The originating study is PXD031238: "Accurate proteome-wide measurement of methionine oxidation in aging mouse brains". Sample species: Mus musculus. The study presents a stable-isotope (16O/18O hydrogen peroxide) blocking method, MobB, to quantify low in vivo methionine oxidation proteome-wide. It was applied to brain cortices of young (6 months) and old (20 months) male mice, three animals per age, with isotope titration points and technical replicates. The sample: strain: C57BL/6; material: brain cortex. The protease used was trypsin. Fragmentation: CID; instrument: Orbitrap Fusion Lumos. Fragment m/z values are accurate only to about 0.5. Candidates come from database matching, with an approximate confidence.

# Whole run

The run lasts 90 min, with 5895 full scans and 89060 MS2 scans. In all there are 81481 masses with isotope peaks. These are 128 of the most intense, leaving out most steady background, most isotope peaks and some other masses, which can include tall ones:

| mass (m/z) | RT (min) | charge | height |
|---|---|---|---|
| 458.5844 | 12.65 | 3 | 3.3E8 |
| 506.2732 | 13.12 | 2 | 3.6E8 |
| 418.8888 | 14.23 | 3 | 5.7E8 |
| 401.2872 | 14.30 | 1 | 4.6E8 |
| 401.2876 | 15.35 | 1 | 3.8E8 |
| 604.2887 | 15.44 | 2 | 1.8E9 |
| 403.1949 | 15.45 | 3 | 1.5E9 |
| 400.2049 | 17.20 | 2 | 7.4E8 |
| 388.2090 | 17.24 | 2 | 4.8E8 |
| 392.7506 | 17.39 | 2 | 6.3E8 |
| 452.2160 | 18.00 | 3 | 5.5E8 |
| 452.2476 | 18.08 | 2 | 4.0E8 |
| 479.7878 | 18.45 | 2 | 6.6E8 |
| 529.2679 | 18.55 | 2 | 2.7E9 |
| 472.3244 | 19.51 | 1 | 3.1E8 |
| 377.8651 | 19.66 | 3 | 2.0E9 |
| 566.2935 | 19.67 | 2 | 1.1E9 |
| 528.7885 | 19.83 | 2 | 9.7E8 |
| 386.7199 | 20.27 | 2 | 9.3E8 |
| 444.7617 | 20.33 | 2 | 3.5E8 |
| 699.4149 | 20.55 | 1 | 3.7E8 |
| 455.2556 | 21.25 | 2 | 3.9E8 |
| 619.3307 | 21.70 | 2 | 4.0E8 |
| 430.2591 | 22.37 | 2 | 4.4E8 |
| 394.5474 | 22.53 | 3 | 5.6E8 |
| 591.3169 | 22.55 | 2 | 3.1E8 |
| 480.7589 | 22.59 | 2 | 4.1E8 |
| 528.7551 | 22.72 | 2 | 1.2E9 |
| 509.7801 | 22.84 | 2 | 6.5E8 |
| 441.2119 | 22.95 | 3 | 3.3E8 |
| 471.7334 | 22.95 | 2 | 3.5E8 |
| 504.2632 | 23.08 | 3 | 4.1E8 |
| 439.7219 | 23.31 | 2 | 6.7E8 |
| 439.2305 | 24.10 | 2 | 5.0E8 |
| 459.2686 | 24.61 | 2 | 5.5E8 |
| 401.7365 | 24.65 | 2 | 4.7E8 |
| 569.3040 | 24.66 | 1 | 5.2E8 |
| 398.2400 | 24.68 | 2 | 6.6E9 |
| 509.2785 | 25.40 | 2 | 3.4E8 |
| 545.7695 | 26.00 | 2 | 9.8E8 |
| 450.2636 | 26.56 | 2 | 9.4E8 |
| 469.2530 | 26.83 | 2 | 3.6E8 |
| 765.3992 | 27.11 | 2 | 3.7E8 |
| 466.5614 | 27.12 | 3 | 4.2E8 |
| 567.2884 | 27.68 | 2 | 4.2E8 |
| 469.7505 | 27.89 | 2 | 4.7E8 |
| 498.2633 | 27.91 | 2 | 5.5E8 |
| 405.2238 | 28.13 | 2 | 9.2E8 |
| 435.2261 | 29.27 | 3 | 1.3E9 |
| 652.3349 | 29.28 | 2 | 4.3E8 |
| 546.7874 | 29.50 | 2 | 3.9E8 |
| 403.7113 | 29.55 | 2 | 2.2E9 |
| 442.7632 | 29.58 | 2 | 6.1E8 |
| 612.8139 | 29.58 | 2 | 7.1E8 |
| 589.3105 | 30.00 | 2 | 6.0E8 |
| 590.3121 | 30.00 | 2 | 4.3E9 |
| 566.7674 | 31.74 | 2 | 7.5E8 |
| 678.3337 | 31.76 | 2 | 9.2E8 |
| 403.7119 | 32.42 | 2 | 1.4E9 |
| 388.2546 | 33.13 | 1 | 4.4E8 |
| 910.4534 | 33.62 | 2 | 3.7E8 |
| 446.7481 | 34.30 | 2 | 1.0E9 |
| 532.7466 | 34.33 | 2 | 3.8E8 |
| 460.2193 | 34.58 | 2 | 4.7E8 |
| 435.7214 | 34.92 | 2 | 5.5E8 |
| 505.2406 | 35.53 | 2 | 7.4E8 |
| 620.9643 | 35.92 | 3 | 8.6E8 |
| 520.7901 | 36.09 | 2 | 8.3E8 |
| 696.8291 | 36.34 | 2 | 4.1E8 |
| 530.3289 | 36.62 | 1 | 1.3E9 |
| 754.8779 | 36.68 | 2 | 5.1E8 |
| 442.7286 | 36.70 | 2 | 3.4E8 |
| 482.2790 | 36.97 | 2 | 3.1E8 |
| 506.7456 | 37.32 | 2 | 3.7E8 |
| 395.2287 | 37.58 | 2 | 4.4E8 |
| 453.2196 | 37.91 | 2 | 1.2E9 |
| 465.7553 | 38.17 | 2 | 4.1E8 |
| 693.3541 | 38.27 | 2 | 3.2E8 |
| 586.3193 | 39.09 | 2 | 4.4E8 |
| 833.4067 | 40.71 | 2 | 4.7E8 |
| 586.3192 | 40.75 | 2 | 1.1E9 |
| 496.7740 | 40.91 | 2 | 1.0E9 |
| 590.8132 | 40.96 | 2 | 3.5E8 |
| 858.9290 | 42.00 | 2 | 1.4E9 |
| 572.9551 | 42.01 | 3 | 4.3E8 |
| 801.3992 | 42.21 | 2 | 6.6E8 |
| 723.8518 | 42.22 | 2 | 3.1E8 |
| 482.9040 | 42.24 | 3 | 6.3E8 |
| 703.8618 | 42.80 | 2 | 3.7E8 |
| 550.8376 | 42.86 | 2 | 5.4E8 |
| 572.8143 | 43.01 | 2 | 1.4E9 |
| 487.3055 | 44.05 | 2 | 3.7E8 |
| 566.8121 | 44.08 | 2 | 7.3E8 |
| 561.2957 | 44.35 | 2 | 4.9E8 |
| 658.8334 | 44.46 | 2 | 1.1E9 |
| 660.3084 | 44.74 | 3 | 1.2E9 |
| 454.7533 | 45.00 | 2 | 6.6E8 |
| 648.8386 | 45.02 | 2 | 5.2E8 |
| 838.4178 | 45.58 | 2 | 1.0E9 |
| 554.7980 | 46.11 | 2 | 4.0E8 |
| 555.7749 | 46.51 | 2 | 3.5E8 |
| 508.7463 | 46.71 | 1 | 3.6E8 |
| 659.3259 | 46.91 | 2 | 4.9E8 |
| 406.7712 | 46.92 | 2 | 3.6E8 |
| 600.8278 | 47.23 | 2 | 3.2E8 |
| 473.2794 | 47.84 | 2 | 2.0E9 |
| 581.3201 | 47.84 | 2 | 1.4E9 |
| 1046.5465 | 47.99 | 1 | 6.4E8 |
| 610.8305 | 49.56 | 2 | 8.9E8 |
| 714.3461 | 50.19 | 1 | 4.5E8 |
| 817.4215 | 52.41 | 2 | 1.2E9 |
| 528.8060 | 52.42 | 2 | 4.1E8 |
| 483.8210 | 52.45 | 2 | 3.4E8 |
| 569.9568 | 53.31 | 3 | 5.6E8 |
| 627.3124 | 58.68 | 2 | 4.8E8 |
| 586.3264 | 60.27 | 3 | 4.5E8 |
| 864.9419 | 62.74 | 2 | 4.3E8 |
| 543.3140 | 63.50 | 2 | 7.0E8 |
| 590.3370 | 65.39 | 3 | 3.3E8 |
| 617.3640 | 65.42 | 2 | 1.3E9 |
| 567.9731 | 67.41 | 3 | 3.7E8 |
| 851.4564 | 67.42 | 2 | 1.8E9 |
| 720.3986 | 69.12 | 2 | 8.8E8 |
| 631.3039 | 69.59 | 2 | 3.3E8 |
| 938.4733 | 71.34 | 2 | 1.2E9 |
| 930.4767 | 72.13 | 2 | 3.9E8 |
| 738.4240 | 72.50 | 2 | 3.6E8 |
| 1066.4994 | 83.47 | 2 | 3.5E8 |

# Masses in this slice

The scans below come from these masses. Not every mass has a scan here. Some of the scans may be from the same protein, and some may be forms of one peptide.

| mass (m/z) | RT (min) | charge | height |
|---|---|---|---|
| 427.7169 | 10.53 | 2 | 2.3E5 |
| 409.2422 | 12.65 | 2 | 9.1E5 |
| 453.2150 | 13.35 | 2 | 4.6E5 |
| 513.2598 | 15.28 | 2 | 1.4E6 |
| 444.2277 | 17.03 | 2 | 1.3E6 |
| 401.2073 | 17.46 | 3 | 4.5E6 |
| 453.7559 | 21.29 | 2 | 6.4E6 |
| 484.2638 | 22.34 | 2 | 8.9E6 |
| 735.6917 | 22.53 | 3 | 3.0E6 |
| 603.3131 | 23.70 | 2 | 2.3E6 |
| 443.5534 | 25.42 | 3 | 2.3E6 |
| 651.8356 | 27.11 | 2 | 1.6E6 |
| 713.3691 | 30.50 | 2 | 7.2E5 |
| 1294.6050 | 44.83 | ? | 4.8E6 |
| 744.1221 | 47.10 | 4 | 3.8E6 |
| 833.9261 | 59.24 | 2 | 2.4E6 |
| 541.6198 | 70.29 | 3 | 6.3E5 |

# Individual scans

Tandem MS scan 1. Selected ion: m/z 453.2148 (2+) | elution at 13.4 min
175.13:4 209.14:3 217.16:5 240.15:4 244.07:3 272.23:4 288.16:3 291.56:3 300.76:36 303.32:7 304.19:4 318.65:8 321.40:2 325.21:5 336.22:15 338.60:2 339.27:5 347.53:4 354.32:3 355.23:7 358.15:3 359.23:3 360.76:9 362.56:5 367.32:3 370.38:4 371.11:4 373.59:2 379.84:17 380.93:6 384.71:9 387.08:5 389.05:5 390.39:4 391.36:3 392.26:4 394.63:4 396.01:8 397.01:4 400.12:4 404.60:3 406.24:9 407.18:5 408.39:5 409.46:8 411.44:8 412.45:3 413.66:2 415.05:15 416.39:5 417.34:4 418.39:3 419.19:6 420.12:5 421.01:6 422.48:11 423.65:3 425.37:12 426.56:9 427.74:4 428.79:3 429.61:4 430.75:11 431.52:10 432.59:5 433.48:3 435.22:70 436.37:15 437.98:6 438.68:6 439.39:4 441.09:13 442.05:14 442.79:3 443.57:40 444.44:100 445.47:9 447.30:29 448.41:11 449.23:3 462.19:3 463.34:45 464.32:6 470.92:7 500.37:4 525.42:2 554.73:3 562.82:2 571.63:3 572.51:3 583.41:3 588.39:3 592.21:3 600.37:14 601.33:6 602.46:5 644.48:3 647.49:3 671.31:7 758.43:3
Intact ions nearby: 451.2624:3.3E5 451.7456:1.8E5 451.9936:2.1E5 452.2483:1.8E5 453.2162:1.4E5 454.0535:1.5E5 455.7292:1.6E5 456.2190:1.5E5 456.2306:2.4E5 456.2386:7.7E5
ID: FSAHGGSSR
Confidence: 99%
Explained peaks: {"y1+": 175.13, "b2-H2O+": 217.16, "y6++": 300.76, "y7++": 336.22, "y8++": 379.84, "y4+": 406.24, "b4-H2O+": 425.37, "p-H2O++": 444.44, "y5+": 463.34, "y5+ isotope": 464.32, "b5+": 500.37, "y6+": 600.37, "y6+ isotope": 601.33, "y8+": 758.43}

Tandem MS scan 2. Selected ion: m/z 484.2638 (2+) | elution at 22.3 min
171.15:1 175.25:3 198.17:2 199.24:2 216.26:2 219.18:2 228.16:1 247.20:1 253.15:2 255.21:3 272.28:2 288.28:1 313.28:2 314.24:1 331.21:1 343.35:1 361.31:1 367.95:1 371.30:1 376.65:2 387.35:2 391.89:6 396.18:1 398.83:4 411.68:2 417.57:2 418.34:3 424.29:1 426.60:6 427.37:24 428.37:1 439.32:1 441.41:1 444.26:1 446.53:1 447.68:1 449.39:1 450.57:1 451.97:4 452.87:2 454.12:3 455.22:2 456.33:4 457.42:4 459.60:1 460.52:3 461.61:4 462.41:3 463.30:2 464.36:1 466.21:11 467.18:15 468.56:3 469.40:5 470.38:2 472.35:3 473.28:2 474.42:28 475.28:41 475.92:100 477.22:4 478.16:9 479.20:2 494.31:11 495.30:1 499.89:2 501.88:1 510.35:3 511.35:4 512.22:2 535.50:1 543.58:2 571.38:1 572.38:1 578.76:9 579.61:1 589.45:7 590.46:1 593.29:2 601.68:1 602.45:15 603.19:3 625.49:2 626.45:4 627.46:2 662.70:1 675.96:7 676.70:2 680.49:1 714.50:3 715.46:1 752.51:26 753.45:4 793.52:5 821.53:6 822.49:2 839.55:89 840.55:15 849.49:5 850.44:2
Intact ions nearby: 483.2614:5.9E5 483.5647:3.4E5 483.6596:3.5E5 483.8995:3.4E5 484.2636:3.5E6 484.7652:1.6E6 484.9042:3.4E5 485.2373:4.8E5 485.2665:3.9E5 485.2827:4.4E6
ID: KSYDSVIR
Confidence: 99%
Explained peaks: {"y1+": 175.25, "b2-H2O+": 198.17, "b2-NH3+": 199.24, "y4-H2O+": 456.33, "y4-NH3+": 457.42, "y4+": 474.42, "p-H2O++": 475.28, "b4-NH3+": 477.22, "b4+": 494.31, "b4+ isotope": 495.30, "y5+": 589.45, "y5+ isotope": 590.46, "y6+": 752.51, "y6+ isotope": 753.45, "b7+": 793.52, "y7-H2O+": 821.53, "y7+": 839.55, "y7+ isotope": 840.55}

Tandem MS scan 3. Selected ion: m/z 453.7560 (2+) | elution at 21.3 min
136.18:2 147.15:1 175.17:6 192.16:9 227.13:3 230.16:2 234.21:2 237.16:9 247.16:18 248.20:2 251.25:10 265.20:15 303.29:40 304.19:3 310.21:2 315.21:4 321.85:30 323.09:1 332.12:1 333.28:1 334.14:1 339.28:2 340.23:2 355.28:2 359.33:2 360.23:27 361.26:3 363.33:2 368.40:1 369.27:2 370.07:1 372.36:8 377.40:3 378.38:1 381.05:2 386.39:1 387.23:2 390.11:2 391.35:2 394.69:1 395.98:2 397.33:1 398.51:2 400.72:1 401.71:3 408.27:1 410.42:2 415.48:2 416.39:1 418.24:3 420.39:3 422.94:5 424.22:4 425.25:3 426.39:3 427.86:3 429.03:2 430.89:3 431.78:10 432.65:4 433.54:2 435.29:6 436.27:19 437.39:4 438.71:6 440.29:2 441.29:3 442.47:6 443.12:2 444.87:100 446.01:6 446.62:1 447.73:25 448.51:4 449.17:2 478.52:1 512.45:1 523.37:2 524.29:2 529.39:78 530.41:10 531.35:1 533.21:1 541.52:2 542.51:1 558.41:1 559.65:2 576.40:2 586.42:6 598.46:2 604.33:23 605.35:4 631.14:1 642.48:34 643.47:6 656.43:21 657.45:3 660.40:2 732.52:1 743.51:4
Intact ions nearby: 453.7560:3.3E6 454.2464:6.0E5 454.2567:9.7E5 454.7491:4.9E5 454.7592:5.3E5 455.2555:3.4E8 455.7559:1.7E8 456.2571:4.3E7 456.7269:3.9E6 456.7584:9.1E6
ID: YTLPEKR
Confidence: 98%
Explained peaks: {"y1+": 175.17, "a2+": 237.16, "b2-H2O+": 247.16, "b2+": 265.20, "y2+": 303.29, "y5++": 321.85, "b3-H2O+": 360.23, "p-H2O++": 444.87, "y4+": 529.39, "y4+ isotope": 530.41, "a5+": 576.40, "b5-H2O+": 586.42, "b5+": 604.33, "b5+ isotope": 605.35, "y5+": 642.48, "y5+ isotope": 643.47, "y6+": 743.51}

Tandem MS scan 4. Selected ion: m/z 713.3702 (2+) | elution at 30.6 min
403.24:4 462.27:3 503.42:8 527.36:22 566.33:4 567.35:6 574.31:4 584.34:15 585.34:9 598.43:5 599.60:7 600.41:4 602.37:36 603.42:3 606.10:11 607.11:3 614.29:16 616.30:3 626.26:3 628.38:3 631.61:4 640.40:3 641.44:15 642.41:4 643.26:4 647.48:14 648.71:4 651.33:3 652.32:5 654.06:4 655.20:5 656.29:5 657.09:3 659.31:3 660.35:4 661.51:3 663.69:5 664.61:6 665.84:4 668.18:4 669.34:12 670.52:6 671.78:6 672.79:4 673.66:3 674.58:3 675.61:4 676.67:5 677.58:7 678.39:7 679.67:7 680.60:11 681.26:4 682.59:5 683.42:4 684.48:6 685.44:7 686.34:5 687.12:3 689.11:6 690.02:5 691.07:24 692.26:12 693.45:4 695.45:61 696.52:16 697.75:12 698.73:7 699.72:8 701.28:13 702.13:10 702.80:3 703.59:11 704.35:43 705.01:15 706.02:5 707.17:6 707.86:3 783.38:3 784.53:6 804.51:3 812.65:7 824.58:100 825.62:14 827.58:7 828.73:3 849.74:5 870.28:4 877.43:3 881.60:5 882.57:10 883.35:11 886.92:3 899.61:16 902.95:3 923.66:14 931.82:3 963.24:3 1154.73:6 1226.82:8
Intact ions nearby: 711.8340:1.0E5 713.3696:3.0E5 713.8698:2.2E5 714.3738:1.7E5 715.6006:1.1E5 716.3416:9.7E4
ID: AQSSEVPLSPASPR
Confidence: 99%
Explained peaks: {"y5+": 527.36, "b6-H2O+": 584.34, "b6+": 602.37, "b6+ isotope": 603.42, "y6+ or y12++": 614.29, "p-H2O++": 704.35, "y8+": 824.58, "y8+ isotope": 825.62, "b9-H2O+": 881.60, "b9-NH3+": 882.57, "b9+": 899.61, "y9+": 923.66, "b12+": 1154.73, "y12+": 1226.82}

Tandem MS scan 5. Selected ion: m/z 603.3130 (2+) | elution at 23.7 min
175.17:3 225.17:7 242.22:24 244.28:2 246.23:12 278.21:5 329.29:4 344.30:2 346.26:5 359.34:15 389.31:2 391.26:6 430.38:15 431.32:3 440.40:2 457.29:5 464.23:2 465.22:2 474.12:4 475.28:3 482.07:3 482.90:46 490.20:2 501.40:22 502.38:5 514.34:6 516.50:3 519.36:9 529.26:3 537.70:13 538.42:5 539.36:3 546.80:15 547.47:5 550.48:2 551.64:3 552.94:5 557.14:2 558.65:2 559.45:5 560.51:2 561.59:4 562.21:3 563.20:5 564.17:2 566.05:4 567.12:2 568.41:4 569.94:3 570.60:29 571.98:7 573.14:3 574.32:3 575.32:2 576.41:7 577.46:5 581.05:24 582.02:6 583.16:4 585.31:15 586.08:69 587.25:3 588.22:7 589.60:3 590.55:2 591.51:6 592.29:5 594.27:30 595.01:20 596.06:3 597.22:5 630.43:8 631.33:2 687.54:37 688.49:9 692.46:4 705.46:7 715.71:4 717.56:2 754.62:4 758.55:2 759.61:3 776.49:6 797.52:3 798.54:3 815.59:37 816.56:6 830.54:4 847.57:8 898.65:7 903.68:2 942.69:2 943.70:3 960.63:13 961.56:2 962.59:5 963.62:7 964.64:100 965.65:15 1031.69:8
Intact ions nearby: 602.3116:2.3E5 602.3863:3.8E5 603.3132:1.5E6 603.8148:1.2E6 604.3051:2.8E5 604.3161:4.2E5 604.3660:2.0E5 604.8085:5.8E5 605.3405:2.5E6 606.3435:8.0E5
ID: LQM(ox)QGEAALAR at M+2
Confidence: 50%
Runners-up: LQM(ox)QGEAAIAR at M+2 (50%)
Leucine and isoleucine cannot be told apart here.
Explained peaks under the best match: {"y1+": 175.17, "b2-NH3+": 225.17, "b2+": 242.22, "y2+": 246.23, "y3+": 359.34, "b3+": 389.31, "y4+": 430.38, "y4+ isotope": 431.32, "y5+": 501.40, "y5+ isotope": 502.38, "b5+": 574.32, "p-NH3++": 594.27, "y6+": 630.43, "y6+ isotope": 631.33, "y7+": 687.54, "y7+ isotope": 688.49, "y8-H2O+": 797.52, "y8-NH3+": 798.54, "y8+": 815.59, "y8+ isotope": 816.56, "y9+": 962.59}

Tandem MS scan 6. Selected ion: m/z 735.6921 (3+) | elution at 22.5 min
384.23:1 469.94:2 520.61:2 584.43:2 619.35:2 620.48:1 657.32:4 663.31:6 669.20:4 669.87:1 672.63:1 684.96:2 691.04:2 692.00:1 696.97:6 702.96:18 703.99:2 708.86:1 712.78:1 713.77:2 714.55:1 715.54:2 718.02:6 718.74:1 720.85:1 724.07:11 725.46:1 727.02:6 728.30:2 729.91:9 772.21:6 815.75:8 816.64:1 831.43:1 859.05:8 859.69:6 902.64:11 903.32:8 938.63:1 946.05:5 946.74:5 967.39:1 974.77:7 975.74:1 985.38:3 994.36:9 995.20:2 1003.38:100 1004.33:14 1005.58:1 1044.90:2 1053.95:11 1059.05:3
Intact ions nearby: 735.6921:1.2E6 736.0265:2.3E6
ID: VTGGSSSSSSELSTPEKPPSQR
Confidence: 99%
Explained peaks: {"y5+": 584.43, "b8+": 663.31, "y20+++": 669.20, "y21+++": 702.96, "y13++": 728.30, "p-H2O+++": 729.91, "y14++": 772.21, "y15++": 815.75, "y16++": 859.05, "y17++": 902.64, "y18++": 946.05, "y19++": 974.77, "y20-H2O++ or y20-NH3++": 994.36, "y20++": 1003.38, "y21++": 1053.95}

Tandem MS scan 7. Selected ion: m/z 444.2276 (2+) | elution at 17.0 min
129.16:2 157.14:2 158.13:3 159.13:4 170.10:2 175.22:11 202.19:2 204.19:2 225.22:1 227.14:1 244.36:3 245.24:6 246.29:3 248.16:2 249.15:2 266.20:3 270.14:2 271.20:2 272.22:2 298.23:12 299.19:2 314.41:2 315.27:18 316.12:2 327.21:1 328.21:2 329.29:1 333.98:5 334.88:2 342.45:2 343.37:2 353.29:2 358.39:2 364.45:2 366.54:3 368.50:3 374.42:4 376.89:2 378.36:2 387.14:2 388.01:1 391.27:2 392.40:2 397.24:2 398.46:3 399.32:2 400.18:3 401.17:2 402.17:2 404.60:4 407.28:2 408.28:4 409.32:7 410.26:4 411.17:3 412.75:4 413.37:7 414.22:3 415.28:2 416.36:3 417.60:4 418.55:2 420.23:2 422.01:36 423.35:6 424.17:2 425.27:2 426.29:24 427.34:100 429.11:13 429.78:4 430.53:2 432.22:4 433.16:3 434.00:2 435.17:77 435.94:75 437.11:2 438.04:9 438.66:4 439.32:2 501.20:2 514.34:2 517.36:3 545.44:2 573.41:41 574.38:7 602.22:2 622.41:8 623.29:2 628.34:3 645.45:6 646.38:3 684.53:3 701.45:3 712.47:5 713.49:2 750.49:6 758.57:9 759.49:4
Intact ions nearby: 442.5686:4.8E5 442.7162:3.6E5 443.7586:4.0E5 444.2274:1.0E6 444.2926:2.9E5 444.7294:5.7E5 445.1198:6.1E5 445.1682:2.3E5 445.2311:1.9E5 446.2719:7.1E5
ID: WQQAQAR
Confidence: 80%
Runners-up: none of these (20%)
Explained peaks: {"y1+": 175.22, "b2-NH3+": 298.23, "b2+": 315.27, "y3+": 374.42, "b3-NH3+": 426.29, "p-H2O++": 435.17, "b4+": 514.34, "y5+": 573.41, "y5+ isotope": 574.38, "y6+": 701.45}

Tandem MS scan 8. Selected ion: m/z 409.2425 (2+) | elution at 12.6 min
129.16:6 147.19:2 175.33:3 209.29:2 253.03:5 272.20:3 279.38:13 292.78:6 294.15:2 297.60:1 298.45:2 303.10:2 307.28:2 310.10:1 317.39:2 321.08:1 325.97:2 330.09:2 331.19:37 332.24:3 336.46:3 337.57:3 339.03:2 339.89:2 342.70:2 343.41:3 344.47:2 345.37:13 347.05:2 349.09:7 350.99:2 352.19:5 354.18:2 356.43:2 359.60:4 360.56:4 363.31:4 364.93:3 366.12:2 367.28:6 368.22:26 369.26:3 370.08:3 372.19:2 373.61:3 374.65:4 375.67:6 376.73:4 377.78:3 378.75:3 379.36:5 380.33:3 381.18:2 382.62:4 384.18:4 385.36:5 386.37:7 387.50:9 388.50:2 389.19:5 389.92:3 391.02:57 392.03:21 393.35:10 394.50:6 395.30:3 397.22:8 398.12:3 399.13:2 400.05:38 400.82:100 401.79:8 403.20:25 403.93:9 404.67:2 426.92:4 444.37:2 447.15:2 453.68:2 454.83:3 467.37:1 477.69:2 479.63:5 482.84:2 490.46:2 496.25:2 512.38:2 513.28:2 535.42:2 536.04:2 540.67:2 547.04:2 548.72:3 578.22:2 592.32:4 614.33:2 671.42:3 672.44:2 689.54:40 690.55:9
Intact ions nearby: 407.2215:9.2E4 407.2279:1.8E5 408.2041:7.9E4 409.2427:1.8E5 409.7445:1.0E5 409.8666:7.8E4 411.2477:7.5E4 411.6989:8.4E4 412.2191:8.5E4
ID: KPLSTSGK
Confidence: 90%
Explained peaks: {"b2-NH3+": 209.29, "y7++": 345.37, "p-H2O++": 400.05, "y7+": 689.54, "y7+ isotope": 690.55}

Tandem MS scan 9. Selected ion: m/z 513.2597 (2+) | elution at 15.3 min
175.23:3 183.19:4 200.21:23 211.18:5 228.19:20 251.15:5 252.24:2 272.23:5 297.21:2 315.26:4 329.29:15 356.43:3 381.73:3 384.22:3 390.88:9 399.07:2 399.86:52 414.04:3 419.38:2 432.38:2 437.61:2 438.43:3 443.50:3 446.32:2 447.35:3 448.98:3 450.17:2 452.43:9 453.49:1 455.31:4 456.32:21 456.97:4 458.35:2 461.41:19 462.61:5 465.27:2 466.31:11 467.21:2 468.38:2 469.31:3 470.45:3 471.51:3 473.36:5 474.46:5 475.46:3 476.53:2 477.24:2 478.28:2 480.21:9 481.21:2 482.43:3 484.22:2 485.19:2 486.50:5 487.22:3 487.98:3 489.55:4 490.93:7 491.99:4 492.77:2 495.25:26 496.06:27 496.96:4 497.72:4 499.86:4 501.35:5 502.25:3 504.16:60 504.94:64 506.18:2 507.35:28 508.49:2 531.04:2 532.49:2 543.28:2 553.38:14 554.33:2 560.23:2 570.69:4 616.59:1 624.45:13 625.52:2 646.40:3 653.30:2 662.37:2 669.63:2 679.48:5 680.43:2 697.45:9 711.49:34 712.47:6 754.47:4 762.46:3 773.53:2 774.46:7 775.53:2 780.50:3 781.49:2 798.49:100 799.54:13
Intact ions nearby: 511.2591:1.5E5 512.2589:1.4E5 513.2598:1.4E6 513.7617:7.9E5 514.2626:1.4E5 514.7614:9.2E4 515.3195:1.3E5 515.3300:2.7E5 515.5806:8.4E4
ID: NLSSASHGPR
Confidence: 99%
Explained peaks: {"y1+": 175.23, "a2+": 200.21, "b2-NH3+": 211.18, "b2+": 228.19, "y2+": 272.23, "b3-H2O+": 297.21, "b3+": 315.26, "y3+": 329.29, "b4-H2O+": 384.22, "y8-H2O++": 390.88, "y8++": 399.86, "b5-H2O+": 455.31, "b5-NH3+ or y9++": 456.32, "y4+": 466.31, "y4+ isotope": 467.21, "b5+": 473.36, "p-H2O++": 504.16, "y5+": 553.38, "y5+ isotope": 554.33, "y6+": 624.45, "y6+ isotope": 625.52, "b7-H2O+": 679.48, "b7+": 697.45, "y7+": 711.49, "y7+ isotope": 712.47, "b8+": 754.47, "y8-H2O+": 780.50, "y8+": 798.49, "y8+ isotope": 799.54}

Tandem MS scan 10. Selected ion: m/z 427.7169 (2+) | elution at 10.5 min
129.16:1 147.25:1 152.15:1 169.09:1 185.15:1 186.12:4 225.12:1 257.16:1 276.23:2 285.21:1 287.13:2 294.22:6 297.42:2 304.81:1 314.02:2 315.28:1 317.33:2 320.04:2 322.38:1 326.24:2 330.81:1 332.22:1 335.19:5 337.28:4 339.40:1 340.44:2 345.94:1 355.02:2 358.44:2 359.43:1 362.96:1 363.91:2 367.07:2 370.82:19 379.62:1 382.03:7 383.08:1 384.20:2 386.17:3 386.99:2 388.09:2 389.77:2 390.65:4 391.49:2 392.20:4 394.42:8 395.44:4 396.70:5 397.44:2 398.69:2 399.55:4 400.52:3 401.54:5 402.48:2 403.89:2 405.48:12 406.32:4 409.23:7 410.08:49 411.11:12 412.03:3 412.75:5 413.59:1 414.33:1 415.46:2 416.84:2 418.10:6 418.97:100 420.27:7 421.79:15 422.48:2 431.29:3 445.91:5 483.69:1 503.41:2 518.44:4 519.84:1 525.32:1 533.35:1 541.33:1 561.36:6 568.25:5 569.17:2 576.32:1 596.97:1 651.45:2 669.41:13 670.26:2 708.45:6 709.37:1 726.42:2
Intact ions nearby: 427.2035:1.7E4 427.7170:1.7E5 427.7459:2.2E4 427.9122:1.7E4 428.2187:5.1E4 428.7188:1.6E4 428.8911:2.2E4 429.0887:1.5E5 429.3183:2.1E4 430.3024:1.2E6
ID: GQTHHFK
Confidence: 98%
Explained peaks: {"b2+": 186.12, "y2-H2O+": 276.23, "y2+": 294.22, "p-H2O++": 418.97, "y3+": 431.29, "b5+": 561.36, "y4+": 568.25, "y4+ isotope": 569.17, "y5+": 669.41, "y5+ isotope": 670.26, "b6+": 708.45, "b6+ isotope": 709.37}

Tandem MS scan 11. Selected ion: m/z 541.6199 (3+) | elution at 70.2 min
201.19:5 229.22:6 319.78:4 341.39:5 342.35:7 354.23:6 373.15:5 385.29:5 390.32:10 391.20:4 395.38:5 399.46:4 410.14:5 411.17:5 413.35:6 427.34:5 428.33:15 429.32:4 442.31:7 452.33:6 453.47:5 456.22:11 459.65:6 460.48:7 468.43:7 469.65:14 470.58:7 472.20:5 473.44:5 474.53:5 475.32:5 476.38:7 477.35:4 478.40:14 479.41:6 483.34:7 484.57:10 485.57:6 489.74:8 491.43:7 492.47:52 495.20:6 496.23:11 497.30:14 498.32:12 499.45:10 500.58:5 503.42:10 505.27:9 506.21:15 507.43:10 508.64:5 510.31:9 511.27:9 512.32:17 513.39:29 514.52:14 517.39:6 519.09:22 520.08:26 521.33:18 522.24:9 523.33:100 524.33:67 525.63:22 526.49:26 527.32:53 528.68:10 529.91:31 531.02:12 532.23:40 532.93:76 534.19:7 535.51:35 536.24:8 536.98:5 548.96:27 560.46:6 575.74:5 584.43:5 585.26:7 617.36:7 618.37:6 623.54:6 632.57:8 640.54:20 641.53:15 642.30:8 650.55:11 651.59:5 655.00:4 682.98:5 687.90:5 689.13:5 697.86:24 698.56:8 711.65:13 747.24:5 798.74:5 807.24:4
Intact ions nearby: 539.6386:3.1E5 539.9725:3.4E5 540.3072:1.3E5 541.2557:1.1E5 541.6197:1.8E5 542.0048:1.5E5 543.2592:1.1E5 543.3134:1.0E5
ID: DLLNALPSM(ox)FINTR at M+2
Confidence: 80%
Runners-up: none of these (20%)
Explained peaks: {"b2+": 229.22, "y3+": 390.32, "b4+": 456.22, "y4+": 503.42, "b5-NH3+": 510.31, "b5+": 527.32, "y11++ or b6+": 640.54, "y5+": 650.55, "y5+ isotope": 651.59}

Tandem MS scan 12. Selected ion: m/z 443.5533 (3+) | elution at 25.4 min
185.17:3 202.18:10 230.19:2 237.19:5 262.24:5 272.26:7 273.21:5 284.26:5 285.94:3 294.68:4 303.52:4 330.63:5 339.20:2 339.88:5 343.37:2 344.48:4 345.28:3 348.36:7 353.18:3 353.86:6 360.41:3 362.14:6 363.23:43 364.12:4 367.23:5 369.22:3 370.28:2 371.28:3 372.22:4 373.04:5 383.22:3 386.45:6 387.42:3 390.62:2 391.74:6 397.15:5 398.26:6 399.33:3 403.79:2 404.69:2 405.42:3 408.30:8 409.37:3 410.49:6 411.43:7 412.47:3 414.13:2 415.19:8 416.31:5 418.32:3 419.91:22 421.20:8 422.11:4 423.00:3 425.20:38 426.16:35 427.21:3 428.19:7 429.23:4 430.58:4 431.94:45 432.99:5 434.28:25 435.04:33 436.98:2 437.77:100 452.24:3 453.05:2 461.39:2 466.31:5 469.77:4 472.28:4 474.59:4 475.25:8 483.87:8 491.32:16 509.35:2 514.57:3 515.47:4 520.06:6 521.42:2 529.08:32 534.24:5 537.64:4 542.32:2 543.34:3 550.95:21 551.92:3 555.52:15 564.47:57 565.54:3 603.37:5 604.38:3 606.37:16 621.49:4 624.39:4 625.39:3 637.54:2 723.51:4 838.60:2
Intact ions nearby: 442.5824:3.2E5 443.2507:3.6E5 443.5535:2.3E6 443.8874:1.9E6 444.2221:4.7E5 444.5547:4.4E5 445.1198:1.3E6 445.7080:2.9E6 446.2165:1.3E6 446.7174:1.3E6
ID: unknown

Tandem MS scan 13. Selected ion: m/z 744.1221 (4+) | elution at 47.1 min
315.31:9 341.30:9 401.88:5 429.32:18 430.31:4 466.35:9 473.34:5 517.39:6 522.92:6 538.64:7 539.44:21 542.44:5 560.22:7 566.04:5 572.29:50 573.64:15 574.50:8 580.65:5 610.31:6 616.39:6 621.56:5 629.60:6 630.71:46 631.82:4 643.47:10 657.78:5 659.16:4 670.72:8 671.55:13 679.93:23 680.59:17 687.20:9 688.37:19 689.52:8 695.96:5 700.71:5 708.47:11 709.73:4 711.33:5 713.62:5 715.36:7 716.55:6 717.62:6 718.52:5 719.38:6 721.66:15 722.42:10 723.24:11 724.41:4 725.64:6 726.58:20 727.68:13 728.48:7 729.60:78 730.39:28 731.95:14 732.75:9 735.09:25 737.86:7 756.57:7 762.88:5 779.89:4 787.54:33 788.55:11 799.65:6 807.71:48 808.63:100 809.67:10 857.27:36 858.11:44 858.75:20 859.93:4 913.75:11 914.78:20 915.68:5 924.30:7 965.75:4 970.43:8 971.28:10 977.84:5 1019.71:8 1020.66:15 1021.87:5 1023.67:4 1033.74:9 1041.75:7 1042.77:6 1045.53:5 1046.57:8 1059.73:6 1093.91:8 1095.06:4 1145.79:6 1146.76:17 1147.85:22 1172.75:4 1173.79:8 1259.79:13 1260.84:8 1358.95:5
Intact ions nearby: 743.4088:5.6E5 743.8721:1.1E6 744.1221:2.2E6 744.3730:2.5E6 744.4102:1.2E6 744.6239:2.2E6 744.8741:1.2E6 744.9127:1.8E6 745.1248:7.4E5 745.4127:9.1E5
ID: VMEEIASQEKNIMALENAITQQEGPAK at M+1
Confidence: 25%
Runners-up: none of these (75%)
Explained peaks: {"y3+": 315.31, "b10++": 573.64, "y6+": 629.60, "b11++": 630.71, "y12++": 643.47, "b12++": 687.20, "y14-H2O++": 726.58, "y16++": 857.27, "y8+": 858.75, "y8+ isotope": 859.93, "y17++": 914.78, "b10+": 1145.79, "b21++": 1172.75, "b11+": 1259.79, "b11+ isotope": 1260.84}

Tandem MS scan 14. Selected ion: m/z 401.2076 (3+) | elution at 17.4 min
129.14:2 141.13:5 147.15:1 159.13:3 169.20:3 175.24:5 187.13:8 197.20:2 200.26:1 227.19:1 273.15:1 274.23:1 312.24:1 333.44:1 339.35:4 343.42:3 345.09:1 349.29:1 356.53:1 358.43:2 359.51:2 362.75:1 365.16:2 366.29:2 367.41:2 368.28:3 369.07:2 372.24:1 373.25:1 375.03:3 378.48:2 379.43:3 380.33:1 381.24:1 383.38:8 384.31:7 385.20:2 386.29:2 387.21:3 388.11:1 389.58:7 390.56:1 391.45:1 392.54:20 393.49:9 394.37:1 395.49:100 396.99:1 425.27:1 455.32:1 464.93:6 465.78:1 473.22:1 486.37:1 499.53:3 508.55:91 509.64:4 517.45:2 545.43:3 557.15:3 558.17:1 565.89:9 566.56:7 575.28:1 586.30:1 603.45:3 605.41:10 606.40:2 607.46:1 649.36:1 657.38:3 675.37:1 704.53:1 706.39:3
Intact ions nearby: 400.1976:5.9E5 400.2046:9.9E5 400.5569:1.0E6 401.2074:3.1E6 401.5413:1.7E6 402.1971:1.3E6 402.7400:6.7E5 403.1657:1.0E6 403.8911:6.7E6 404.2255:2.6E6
ID: ADSSRPYLHR
Confidence: 98%
Explained peaks: {"a2+": 159.13, "y1+": 175.24, "b2+": 187.13, "p-H2O+++": 395.49, "y7++": 464.93, "y8++": 508.55, "y9++": 565.89}

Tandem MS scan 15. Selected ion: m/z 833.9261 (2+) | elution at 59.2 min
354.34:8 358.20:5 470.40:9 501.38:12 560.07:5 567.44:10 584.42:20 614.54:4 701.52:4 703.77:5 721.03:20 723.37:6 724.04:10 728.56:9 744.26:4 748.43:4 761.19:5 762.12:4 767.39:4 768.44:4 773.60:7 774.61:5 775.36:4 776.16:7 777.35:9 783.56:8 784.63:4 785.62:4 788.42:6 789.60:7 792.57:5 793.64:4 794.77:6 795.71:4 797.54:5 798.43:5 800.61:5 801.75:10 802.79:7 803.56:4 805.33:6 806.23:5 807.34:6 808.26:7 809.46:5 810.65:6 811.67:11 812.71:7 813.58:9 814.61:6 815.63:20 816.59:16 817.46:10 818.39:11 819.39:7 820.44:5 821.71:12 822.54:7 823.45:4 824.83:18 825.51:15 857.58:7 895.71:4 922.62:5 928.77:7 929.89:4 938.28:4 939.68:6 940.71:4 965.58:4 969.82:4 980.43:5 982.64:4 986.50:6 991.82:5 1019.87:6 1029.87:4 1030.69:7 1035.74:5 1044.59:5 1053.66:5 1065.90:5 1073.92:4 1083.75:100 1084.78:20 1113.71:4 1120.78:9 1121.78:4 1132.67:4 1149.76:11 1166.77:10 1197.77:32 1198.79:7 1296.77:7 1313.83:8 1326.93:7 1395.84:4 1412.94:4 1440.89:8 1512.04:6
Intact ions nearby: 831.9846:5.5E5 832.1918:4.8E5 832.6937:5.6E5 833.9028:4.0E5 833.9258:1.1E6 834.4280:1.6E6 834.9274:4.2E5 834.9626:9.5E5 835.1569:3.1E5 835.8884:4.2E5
ID: ILNENPEENLFVVH
Confidence: 99%
Explained peaks: {"y3+": 354.34, "b4+": 470.40, "y4+": 501.38, "b5-NH3+": 567.44, "b5+": 584.42, "y5+": 614.54, "y12++": 721.03, "y6+": 728.56, "b7-H2O+": 792.57, "b7+": 810.65, "p-H2O++": 824.83, "y7+": 857.58, "b8-NH3+": 922.62, "b8+": 939.68, "b8+ isotope": 940.71, "b9+": 1053.66, "y9+": 1083.75, "y9+ isotope": 1084.78, "b10-NH3+": 1149.76, "b10+": 1166.77, "y10+": 1197.77, "y10+ isotope": 1198.79, "b11-NH3+": 1296.77, "b11+": 1313.83, "b12-NH3+": 1395.84, "b12+": 1412.94, "y12+": 1440.89, "b13+": 1512.04}

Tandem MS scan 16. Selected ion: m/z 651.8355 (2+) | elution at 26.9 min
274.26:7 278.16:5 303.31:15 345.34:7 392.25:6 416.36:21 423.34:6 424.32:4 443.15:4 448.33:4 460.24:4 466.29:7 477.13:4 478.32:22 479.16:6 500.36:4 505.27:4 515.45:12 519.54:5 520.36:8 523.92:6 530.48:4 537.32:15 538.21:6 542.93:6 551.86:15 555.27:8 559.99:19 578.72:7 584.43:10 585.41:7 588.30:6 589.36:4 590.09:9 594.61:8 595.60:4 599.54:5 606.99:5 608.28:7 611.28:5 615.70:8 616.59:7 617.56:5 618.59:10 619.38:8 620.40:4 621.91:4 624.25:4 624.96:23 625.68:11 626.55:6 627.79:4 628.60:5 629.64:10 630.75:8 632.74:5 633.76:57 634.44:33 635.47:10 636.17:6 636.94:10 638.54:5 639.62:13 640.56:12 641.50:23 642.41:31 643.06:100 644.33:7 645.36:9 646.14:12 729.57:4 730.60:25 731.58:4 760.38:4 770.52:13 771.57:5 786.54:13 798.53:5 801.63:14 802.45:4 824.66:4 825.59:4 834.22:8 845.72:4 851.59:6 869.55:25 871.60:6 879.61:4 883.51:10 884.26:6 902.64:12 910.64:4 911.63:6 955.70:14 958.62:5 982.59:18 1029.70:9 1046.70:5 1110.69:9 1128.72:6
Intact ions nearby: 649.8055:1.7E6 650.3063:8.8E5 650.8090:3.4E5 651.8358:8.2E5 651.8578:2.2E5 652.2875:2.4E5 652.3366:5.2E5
ID: SLSGSTEGPAAAVR
Confidence: 99%
Explained peaks: {"y2+": 274.26, "y4+": 416.36, "a6+": 505.27, "b6-H2O+": 515.45, "y12++": 551.86, "y6+": 584.43, "y7+": 641.50, "p-H2O++": 643.06, "b7-H2O+": 644.33, "y8+": 770.52, "y8+ isotope": 771.57, "b9-H2O+": 798.53, "b10-H2O+": 869.55, "y9+": 871.60, "b12+": 1029.70, "b13-H2O+": 1110.69, "b13+": 1128.72}

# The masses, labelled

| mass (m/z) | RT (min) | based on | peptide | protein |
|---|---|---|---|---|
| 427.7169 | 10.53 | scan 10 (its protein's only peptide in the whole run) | GQTHHFK | Slc7a11 (rests on one peptide) |
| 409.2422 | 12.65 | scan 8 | KPLSTSGK | Brd3 |
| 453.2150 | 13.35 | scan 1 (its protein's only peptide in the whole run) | FSAHGGSSR | Nadsyn1 (rests on one peptide) |
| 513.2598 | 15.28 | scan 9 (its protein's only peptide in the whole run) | NLSSASHGPR | Gab2 (rests on one peptide) |
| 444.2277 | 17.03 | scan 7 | WQQAQAR (uncertain) | Bltp3a, if the peptide is right |
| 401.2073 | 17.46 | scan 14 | ADSSRPYLHR | Tsc1 |
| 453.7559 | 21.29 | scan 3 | YTLPEKR | Grm3 |
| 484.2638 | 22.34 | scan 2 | KSYDSVIR | Grm3 |
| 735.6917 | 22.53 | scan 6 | VTGGSSSSSSELSTPEKPPSQR | Tsc1 |
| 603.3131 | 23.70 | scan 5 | LQM(ox)QGEAALAR at M+2 (I or L uncertain) | Slc25a27 |
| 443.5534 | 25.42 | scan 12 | unknown | - |
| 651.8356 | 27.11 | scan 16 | SLSGSTEGPAAAVR | Bltp3a |
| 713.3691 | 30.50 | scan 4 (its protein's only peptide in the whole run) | AQSSEVPLSPASPR | Wnk3 (rests on one peptide) |
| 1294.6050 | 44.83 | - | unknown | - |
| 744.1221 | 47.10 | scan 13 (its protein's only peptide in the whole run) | VMEEIASQEKNIMALENAITQQEGPAK at M+1 (only a guess) | Tekt1, if the peptide is right (rests on one peptide) |
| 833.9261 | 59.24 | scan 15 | ILNENPEENLFVVH | Ermn |
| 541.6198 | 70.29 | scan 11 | DLLNALPSM(ox)FINTR at M+2 (uncertain) | Sec24b, if the peptide is right |

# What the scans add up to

- Scans 2 and 3: 2 peptides of Metabotropic glutamate receptor 3 (Grm3, Q9QYS2). These scans cover residues 254-261 and 717-723 of its 879 residues.
- Scans 6 and 14: 2 peptides of Hamartin (Tsc1, Q9EP53). These scans cover residues 425-434 and 1031-1052 of its 1161 residues.